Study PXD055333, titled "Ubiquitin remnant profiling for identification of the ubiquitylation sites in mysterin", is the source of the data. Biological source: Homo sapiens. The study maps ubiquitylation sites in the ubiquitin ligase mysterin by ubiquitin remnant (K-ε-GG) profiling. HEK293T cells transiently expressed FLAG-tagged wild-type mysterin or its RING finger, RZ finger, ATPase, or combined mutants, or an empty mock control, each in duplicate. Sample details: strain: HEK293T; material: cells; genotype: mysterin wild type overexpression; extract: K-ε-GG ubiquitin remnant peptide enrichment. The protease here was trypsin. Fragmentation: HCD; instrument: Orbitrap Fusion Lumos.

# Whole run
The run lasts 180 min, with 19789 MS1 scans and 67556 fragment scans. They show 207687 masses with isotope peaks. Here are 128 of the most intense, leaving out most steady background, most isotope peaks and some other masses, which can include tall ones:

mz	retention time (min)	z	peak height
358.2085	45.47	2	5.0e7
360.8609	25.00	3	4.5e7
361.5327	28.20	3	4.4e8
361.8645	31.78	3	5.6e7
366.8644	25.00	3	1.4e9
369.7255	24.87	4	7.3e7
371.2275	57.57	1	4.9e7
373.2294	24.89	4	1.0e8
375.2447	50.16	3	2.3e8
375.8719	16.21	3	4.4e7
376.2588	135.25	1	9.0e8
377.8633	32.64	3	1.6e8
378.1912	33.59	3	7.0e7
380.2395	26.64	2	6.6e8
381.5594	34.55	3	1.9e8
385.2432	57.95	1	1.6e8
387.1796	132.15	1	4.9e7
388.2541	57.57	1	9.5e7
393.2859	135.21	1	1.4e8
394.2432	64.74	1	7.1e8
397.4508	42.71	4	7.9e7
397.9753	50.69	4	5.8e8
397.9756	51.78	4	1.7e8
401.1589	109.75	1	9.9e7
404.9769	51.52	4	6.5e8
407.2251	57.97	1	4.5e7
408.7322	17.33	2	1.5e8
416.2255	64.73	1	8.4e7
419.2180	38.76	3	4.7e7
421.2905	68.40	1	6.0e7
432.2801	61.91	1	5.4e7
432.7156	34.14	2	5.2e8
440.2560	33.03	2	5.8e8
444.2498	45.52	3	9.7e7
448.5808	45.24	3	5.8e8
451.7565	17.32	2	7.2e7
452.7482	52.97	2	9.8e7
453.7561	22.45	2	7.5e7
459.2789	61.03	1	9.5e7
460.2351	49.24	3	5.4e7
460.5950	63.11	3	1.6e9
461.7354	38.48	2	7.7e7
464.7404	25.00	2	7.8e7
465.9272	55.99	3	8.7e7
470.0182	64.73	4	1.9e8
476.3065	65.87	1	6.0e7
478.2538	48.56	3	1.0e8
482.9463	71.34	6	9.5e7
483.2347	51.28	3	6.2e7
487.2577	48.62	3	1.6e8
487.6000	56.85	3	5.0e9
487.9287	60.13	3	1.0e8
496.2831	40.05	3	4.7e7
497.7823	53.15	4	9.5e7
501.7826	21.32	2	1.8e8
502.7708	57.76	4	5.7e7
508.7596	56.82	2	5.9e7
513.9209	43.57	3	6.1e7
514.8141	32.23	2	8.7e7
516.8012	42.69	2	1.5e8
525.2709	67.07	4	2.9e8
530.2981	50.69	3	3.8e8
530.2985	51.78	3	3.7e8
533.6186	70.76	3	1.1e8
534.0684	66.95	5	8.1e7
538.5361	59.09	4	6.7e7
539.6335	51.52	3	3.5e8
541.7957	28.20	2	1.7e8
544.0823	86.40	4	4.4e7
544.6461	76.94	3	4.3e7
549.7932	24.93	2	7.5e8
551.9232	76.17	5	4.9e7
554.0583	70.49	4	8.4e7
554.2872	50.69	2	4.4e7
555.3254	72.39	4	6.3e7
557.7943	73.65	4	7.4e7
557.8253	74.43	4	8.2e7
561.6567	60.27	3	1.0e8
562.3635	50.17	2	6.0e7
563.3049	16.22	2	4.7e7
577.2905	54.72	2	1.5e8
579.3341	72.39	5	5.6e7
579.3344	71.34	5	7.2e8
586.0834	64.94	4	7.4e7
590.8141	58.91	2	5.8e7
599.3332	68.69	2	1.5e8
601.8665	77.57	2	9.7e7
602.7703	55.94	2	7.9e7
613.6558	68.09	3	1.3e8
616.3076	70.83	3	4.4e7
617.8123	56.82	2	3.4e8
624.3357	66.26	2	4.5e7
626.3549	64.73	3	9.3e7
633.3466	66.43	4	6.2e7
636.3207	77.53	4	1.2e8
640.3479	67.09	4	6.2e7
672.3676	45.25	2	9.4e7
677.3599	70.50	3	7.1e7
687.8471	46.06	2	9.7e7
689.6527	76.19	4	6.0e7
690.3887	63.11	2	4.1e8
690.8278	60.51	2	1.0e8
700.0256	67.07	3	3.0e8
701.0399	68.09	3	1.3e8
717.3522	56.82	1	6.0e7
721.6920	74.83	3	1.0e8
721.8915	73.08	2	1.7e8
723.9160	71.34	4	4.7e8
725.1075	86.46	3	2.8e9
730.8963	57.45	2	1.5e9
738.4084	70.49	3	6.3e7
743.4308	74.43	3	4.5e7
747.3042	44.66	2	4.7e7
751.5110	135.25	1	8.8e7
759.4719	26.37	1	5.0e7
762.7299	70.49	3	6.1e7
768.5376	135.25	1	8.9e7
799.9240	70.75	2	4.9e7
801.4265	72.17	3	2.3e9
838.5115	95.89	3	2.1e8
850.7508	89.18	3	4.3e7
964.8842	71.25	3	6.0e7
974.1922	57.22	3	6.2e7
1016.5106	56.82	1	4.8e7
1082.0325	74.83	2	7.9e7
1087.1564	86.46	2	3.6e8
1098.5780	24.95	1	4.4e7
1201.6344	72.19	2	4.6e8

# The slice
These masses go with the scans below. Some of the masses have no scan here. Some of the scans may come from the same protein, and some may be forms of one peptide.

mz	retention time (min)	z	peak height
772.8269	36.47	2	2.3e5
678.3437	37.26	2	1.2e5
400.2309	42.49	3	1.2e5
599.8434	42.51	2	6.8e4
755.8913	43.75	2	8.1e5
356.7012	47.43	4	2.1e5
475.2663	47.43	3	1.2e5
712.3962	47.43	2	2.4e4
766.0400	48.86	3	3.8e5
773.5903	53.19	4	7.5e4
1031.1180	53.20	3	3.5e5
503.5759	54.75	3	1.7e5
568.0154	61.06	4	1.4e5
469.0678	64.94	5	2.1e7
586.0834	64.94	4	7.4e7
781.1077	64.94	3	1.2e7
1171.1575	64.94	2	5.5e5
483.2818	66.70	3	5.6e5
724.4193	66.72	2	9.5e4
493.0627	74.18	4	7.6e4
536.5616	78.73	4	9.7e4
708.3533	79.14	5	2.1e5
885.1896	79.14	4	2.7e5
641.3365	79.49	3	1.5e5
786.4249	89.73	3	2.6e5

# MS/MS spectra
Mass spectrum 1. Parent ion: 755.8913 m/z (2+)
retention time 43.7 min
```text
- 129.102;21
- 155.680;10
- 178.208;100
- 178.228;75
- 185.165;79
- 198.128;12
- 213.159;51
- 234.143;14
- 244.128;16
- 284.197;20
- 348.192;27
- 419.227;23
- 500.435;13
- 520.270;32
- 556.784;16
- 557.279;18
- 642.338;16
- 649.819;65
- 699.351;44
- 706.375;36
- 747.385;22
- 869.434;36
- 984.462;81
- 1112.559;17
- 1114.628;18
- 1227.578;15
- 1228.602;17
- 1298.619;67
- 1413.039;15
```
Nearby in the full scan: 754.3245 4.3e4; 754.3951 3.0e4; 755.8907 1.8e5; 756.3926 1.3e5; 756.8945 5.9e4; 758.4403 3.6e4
Fragment assignments: y9+ at 984.46; a2+ at 185.17; y12+ at 1298.62; y12++ at 649.82; b2+ at 213.16; y13++ at 699.35; y8+ at 869.43; y7+ at 706.38; y5+ at 520.27; y3+ at 348.19; y4+ at 419.23; p-NH3++ at 747.39; y1-H2O+ at 129.10; b3+ at 284.20; y10+ at 1112.56; DK internal at 244.13; b6+ at 642.34; y10++ at 556.78; y11+ at 1227.58; y2+ at 234.14
Candidate sequences:
1) IVADKDYSVTANSK | firm

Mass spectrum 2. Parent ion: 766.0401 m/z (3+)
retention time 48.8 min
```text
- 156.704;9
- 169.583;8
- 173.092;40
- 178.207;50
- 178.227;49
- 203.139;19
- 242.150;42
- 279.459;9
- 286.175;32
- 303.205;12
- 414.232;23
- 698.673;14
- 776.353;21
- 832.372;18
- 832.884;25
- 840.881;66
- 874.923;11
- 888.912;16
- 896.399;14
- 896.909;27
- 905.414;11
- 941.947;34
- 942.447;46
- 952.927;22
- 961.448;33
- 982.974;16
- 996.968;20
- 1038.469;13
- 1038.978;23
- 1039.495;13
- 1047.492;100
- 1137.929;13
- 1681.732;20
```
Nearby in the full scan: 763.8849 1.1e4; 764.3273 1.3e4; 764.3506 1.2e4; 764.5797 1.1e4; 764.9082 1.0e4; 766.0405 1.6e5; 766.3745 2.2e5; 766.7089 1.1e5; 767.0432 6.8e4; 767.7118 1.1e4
Fragment assignments: b18++ at 1047.49; y16++ isotope at 942.45; b2+ at 173.09; y16++ at 941.95; b3+ at 286.18; b18-NH3++ at 1038.98; b4+ at 414.23; y17-H2O++ at 996.97; y2+ at 203.14; b17++ at 982.97; b18-H2O++ at 1038.47
Candidate sequences:
1) TALQPLKHSDSK[GG]EDDGQEIA | tentative
2) TALQPLK[GG]HSDSKEDDGQEIA | speculative
Localization is not certain.

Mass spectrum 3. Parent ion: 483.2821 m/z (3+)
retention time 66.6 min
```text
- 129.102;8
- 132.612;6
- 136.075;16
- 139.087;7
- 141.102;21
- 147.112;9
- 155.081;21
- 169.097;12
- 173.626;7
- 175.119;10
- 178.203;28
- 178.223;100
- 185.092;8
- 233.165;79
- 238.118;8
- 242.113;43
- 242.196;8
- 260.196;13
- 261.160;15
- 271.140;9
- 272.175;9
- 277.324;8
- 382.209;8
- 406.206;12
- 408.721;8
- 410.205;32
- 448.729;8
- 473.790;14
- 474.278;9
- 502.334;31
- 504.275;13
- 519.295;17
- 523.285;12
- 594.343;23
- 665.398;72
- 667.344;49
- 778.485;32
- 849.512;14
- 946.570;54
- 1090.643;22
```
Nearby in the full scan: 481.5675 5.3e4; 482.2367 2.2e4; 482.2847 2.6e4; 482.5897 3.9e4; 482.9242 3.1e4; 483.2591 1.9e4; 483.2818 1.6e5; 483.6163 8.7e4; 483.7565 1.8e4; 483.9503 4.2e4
Fragment assignments: a2+ at 233.17; y4+ at 665.40; y7+ at 946.57; PGS internal at 242.11; PGSPA internal at 410.21; y5+ at 778.49; y3+ at 502.33; y10++ at 594.34; PG internal at 155.08; PA-CO internal at 141.10; IYK[GG] internal at 519.30; Y immonium at 136.08; b2+ at 261.16; y7++ at 473.79; y6+ at 849.51; y2+ at 260.20; PGSPAI internal at 523.29; YK[GG] internal at 406.21; PA internal at 169.10; y1+ at 147.11; SP internal at 185.09; y1-H2O+ at 129.10
Candidate sequences:
1) LFPGSPAIYK[GG]LK | firm

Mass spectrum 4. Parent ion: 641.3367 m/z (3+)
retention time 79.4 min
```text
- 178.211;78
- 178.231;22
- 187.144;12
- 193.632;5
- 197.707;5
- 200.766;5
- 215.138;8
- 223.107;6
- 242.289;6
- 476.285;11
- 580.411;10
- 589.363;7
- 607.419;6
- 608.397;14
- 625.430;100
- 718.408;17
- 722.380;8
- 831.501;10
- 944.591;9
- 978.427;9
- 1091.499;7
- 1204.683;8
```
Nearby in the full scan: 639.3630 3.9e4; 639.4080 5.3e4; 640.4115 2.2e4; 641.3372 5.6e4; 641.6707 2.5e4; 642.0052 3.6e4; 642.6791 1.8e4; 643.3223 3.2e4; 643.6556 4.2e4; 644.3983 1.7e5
Fragment assignments: y5+ at 718.41; a2+ at 187.14; y3+ at 476.29; y6+ at 831.50; y7+ at 944.59; b8+ at 978.43; b2+ at 215.14; y9+ at 1204.68; b9+ at 1091.50; y4+ at 589.36
Candidate sequences:
1) TLDQMEPYLIELSK[GG]K | firm

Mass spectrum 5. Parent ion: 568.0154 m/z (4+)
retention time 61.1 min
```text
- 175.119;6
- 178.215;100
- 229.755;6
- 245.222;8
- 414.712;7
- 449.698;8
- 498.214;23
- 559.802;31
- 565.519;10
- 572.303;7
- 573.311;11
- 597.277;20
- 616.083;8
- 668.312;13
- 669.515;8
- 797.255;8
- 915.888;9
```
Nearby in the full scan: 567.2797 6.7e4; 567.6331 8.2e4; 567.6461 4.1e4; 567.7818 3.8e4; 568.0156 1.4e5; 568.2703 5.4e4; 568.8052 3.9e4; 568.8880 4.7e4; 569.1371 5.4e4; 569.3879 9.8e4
Fragment assignments: y3+ at 498.21; y4+ at 597.28; y5+ at 668.31; y14-H2O++ at 915.89; y1+ at 175.12
Candidate sequences:
1) IVHAFDM[Oxidation]EDLGDK[GG]AVYC[Carbamidomethyl]R | tentative

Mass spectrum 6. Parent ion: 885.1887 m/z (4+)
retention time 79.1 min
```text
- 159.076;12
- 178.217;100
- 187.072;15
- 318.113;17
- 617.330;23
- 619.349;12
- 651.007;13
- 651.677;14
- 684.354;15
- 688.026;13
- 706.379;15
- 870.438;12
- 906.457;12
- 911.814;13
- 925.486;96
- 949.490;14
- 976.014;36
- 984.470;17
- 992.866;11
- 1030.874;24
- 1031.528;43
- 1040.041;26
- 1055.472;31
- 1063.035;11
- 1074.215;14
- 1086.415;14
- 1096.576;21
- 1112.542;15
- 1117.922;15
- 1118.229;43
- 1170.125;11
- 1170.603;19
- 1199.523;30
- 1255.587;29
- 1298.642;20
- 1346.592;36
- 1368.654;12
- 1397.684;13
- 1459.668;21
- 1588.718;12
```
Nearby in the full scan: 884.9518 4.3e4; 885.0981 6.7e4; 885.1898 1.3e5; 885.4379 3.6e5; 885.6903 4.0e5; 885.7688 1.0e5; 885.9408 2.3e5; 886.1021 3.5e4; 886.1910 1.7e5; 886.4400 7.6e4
Against scan 1, this peptide measures about 2026.96 Da heavier. Shared peaks include scan 1's y7+, y9+, y10+ and y12+.
Fragment assignments: y16++ at 925.49; y18-NH3++ at 1031.53; b12+ at 1346.59; y17++ at 976.01; b11+ at 1199.52; y18++ at 1040.04; y16+++ at 617.33; b13+ at 1459.67; y19++ at 1096.58; y12+ at 1298.64; y9+ at 984.47; b3+ at 318.11; b2+ at 187.07; y10+ at 1112.54; y7+ at 706.38; y28+++ at 1074.22; b10+ at 1086.42; y17+++ at 651.01; y13+ at 1397.68; y24+++ at 911.81; a2+ at 159.08; y6+ at 619.35; y20++ at 1170.13
Candidate sequences:
1) GEMMDLQHGSLFLQTPK[GG]IVADKDYSVTANSK | firm

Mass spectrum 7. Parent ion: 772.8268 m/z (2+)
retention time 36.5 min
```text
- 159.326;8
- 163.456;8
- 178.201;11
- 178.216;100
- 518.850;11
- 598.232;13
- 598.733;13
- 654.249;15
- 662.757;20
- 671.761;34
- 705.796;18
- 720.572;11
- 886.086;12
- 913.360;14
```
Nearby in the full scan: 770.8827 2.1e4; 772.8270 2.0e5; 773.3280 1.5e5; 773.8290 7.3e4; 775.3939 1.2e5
Fragment assignments: b11++ at 671.76; b11-H2O++ at 662.76; b7+ at 913.36; b10-NH3++ at 598.73; b10-H2O++ at 598.23
Candidate sequences:
1) HSDSK[GG]EDDGQEIA | tentative

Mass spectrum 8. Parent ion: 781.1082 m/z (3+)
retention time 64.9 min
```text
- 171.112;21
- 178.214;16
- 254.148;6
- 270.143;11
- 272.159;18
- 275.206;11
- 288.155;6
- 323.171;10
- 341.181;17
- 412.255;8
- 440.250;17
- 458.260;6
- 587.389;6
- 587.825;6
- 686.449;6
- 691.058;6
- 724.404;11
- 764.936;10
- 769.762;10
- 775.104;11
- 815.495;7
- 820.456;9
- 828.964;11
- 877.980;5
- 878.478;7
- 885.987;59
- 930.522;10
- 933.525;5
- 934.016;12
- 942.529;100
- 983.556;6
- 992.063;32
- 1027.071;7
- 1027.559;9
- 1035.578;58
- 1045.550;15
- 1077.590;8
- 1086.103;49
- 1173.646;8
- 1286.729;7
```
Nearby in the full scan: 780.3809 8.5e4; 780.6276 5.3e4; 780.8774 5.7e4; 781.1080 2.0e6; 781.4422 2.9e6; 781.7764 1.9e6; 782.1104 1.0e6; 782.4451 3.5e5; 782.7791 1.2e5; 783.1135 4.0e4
Fragment assignments: y15++ at 942.53; y14++ at 885.99; y17++ at 1035.58; y18++ at 1086.10; y16++ at 992.06; b2+ at 171.11; b3+ at 272.16; b4-H2O+ at 341.18; b5-H2O+ at 440.25; y9+ at 1045.55; y15-NH3++ at 934.02; y18+++ at 724.40; p-H2O+++ at 775.10; TSV-H2O internal at 270.14; y13++ at 828.96; y2+ at 275.21; y8+ at 930.52; y12++ at 764.94; y13-NH3++ at 820.46; y18-NH3++ at 1077.59; y10+ at 1173.65; VAQL internal at 412.26; y17-NH3++ at 1027.07; y11+ at 1286.73; y7+ at 815.50; y5+ at 587.39; b5+ at 458.26; b3-H2O+ at 254.15; y16-NH3++ at 983.56; y6+ at 686.45; TSV internal at 288.16; y15-H2O++ at 933.53
Candidate sequences:
1) GLTSVINQK[GG]LKDDEVAQLKK | firm

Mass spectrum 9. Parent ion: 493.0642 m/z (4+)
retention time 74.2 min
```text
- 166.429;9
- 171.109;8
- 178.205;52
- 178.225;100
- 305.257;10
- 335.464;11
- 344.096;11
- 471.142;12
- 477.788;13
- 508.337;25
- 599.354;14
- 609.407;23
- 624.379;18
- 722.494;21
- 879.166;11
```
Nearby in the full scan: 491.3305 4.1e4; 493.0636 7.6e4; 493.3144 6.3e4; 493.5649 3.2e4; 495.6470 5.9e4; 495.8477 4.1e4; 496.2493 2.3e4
Fragment assignments: y9++ at 508.34; y5+ at 609.41; y6+ at 722.49; b10++ at 624.38; b5+ at 599.35; b7++ at 477.79
Candidate sequences:
1) RVTLEK[GG]LPPVLVLHLK | good

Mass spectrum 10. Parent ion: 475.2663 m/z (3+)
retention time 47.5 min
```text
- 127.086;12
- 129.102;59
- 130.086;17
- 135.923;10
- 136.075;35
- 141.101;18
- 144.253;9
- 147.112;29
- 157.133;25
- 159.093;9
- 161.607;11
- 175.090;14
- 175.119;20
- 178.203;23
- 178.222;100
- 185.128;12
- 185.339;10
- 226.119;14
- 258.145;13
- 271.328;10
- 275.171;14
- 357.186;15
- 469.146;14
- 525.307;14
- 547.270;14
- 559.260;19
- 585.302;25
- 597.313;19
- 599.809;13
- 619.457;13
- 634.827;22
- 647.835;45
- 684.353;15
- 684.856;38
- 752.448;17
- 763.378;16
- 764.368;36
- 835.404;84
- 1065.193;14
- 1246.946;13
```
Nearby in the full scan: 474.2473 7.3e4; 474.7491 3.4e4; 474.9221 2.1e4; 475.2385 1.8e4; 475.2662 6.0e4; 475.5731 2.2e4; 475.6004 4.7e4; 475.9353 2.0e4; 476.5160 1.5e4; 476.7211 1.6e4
Fragment assignments: y1-H2O+ at 129.10; y1+ at 147.11; b4+ at 559.26; y6+ at 752.45; y1-NH3+ at 130.09; b2+ at 357.19; y4+ at 525.31; y2+ at 275.17; y2-NH3+ at 258.15
Candidate sequences:
1) NK[GG]AMINLHIQK | firm

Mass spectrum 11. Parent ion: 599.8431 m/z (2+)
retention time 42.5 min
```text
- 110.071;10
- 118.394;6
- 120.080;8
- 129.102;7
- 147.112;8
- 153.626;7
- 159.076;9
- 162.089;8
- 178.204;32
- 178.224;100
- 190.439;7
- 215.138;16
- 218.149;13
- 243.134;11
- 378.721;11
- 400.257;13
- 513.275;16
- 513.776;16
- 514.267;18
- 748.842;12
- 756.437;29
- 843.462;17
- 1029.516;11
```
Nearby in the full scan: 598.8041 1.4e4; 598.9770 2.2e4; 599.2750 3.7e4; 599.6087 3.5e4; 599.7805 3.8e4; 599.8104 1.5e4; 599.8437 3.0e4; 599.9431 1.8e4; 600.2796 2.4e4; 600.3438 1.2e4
Fragment assignments: y6+ at 756.44; y7+ at 843.46; GVK[GG]N internal at 513.28; a2+ at 215.14; y6++ at 378.72; b2+ at 243.13; y1+ at 147.11; y1-H2O+ at 129.10
Candidate sequences:
1) ELLSPGVK[GG]NK | good

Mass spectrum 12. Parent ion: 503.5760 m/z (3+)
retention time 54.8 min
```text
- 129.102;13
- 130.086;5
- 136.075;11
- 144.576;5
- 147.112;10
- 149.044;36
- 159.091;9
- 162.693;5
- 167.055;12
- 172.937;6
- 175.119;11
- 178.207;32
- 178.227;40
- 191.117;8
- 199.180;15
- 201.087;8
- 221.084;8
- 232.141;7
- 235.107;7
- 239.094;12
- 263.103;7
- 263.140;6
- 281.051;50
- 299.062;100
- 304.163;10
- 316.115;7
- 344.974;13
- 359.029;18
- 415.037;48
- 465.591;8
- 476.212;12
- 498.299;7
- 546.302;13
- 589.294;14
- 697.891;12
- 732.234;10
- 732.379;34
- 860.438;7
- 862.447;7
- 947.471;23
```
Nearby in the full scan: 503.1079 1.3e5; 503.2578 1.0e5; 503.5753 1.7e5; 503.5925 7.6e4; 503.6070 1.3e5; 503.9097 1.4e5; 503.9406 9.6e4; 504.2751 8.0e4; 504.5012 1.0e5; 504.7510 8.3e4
Fragment assignments: y4+ at 732.38; y6+ at 947.47; y3+ at 546.30; y1+ at 175.12; y2+ at 304.16; W immonium at 159.09; a2+ at 235.11; y5+ at 860.44; b2+ at 263.10
Candidate sequences:
1) FDAEVSQWK[GG]ER | firm

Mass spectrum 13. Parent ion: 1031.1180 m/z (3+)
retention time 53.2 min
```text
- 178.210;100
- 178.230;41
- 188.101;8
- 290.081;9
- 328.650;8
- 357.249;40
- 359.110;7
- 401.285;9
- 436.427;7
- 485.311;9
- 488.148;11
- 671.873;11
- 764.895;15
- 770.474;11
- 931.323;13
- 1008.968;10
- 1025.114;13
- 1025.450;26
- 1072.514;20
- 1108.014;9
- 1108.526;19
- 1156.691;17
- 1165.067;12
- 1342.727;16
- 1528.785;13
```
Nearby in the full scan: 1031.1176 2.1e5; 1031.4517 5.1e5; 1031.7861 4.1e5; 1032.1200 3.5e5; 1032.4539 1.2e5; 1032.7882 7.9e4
Fragment assignments: y3+ at 357.25; p-NH3+++ at 1025.45; y20++ at 1072.51; y10+ at 1156.69; y12+ at 1342.73; y14++ at 764.90; b8-NH3+ at 931.32; y14+ at 1528.79; p-H2O+++ at 1025.11; y22++ at 1165.07; b4-NH3+ at 488.15; y7+ at 770.47; y12++ at 671.87; y4+ at 485.31; y21++ at 1108.01; C[Carbamidomethyl]E internal at 290.08; a2+ at 188.10
Candidate sequences:
1) QSC[Carbamidomethyl]EEENAGAEDQDGEGEGSK[GG]TALQPLK | good

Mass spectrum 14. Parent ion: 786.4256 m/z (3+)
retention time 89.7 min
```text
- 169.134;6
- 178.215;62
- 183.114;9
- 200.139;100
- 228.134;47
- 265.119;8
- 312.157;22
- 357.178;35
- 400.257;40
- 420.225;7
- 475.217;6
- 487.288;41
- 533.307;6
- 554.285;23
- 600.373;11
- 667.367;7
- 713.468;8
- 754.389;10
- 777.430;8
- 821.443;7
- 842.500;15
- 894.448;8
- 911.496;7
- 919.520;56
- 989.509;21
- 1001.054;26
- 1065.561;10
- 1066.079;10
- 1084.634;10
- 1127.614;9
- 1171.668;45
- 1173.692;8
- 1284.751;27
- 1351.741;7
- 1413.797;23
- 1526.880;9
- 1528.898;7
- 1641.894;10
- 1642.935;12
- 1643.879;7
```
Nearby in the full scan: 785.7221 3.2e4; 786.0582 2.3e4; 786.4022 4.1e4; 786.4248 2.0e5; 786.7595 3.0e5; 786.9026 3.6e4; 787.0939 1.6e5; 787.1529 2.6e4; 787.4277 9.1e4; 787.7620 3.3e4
Fragment assignments: a2+ at 200.14; y16++ at 919.52; b2+ at 228.13; y10+ at 1171.67; y5+ at 487.29; y4+ at 400.26; b3+ at 357.18; y11+ at 1284.75; y17++ at 1001.05; y12+ at 1413.80; PVDLE internal at 554.29; PVD internal at 312.16; y8+ at 842.50; y6+ at 600.37; y9+ at 1084.63; y14+ at 1641.89; y18++ at 1065.56; y13+ at 1526.88; PVDLEI internal at 667.37; YPVD internal at 475.22
Candidate sequences:
1) NIEYPVDLEISK[GG]ELLSPGVK | firm

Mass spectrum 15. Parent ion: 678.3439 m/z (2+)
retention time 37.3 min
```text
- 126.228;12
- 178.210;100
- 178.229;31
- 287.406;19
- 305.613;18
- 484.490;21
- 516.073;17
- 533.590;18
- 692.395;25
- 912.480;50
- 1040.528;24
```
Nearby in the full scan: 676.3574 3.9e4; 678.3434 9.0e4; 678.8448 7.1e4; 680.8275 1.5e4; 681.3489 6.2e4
Fragment assignments: y7+ at 912.48; y5+ at 692.40; y8+ at 1040.53
Candidate sequences:
1) ESVQGYTTK[GG]TK | fair
2) ESVQGYTTKTK[GG] | speculative
Localization is not certain.

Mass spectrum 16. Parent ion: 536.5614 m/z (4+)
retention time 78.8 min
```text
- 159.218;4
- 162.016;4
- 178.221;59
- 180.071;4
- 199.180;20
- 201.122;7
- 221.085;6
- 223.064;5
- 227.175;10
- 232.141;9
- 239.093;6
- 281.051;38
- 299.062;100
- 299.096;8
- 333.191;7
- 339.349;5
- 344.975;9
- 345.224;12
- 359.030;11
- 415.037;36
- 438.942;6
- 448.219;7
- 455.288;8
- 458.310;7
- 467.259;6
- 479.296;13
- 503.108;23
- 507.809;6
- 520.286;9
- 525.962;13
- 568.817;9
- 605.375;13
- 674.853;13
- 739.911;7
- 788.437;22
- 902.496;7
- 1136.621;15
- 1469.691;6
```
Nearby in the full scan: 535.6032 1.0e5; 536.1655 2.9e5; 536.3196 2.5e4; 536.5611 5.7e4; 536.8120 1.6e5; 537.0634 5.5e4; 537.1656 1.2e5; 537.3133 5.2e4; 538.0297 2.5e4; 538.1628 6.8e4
Fragment assignments: y13++ at 788.44; a2+ at 199.18; y9+ at 1136.62; y11-NH3++ at 674.85; y13+++ at 525.96; b2+ at 227.18; y8++ at 520.29; y2+ at 232.14; y9++ at 568.82; b4+ at 455.29; y7+ at 902.50; y12++ at 739.91; y3+ at 333.19; y4+ at 448.22
Candidate sequences:
1) LLLDIPLQTPHK[GG]LVDTGR | firm

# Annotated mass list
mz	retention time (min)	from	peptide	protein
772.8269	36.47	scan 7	HSDSK[GG]EDDGQEIA (uncertain)	CD276, if the peptide is right
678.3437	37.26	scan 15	ESVQGYTTK[GG]TK (site uncertain)	USP10
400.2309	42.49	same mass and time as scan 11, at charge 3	ELLSPGVK[GG]NK	USP10
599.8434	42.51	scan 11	ELLSPGVK[GG]NK	USP10
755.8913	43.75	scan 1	IVADKDYSVTANSK	LDHB
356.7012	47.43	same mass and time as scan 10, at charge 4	NK[GG]AMINLHIQK	CISD1
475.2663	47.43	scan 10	NK[GG]AMINLHIQK	CISD1
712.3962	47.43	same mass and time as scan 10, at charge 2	NK[GG]AMINLHIQK	CISD1
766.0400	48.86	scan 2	TALQPLKHSDSK[GG]EDDGQEIA (site uncertain)	CD276
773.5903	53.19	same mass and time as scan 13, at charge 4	QSC[Carbamidomethyl]EEENAGAEDQDGEGEGSK[GG]TALQPLK	CD276
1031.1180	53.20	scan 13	QSC[Carbamidomethyl]EEENAGAEDQDGEGEGSK[GG]TALQPLK	CD276
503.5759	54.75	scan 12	FDAEVSQWK[GG]ER	RANBP2 (or a close relative)
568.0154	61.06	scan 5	IVHAFDM[Oxidation]EDLGDK[GG]AVYC[Carbamidomethyl]R (uncertain)	CISD1, if the peptide is right
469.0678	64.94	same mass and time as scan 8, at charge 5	GLTSVINQK[GG]LKDDEVAQLKK	LDHB
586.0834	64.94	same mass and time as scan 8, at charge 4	GLTSVINQK[GG]LKDDEVAQLKK	LDHB
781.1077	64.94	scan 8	GLTSVINQK[GG]LKDDEVAQLKK	LDHB
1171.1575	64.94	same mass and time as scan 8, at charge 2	GLTSVINQK[GG]LKDDEVAQLKK	LDHB
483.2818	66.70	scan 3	LFPGSPAIYK[GG]LK	RANBP2 (or a close relative)
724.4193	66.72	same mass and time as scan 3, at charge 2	LFPGSPAIYK[GG]LK	RANBP2 (or a close relative)
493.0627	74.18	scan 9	RVTLEK[GG]LPPVLVLHLK	USP10
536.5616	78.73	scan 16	LLLDIPLQTPHK[GG]LVDTGR	RANBP2 (or a close relative)
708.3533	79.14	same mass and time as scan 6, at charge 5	GEMMDLQHGSLFLQTPK[GG]IVADKDYSVTANSK	LDHB
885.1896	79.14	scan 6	GEMMDLQHGSLFLQTPK[GG]IVADKDYSVTANSK	LDHB
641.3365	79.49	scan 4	TLDQMEPYLIELSK[GG]K	DPH6
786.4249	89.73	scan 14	NIEYPVDLEISK[GG]ELLSPGVK	USP10

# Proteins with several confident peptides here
- Scans 1, 6 and 8: 3 peptides of L-lactate dehydrogenase B chain (LDHB, P07195). These scans cover residues 61-91 and 300-319 of its 334 residues.
- Scans 2 and 13: 2 peptides of CD276 antigen (CD276, Q5ZPR3). These scans cover residues 494-534 of its 534 residues. Scan 7 may belong here too.
- Scans 3, 12 and 16: 3 peptides of E3 SUMO-protein ligase RanBP2 (RANBP2, P49792). These scans cover residues 124-135, 2045-2055 and 2145-2162 of its 3224 residues. Each could also come from a close relative.
- Scans 9, 11, 14 and 15: 4 peptides of Ubiquitin carboxyl-terminal hydrolase 10 (USP10, Q14694). These scans cover residues 654-664, 672-687 and 703-724 of its 798 residues.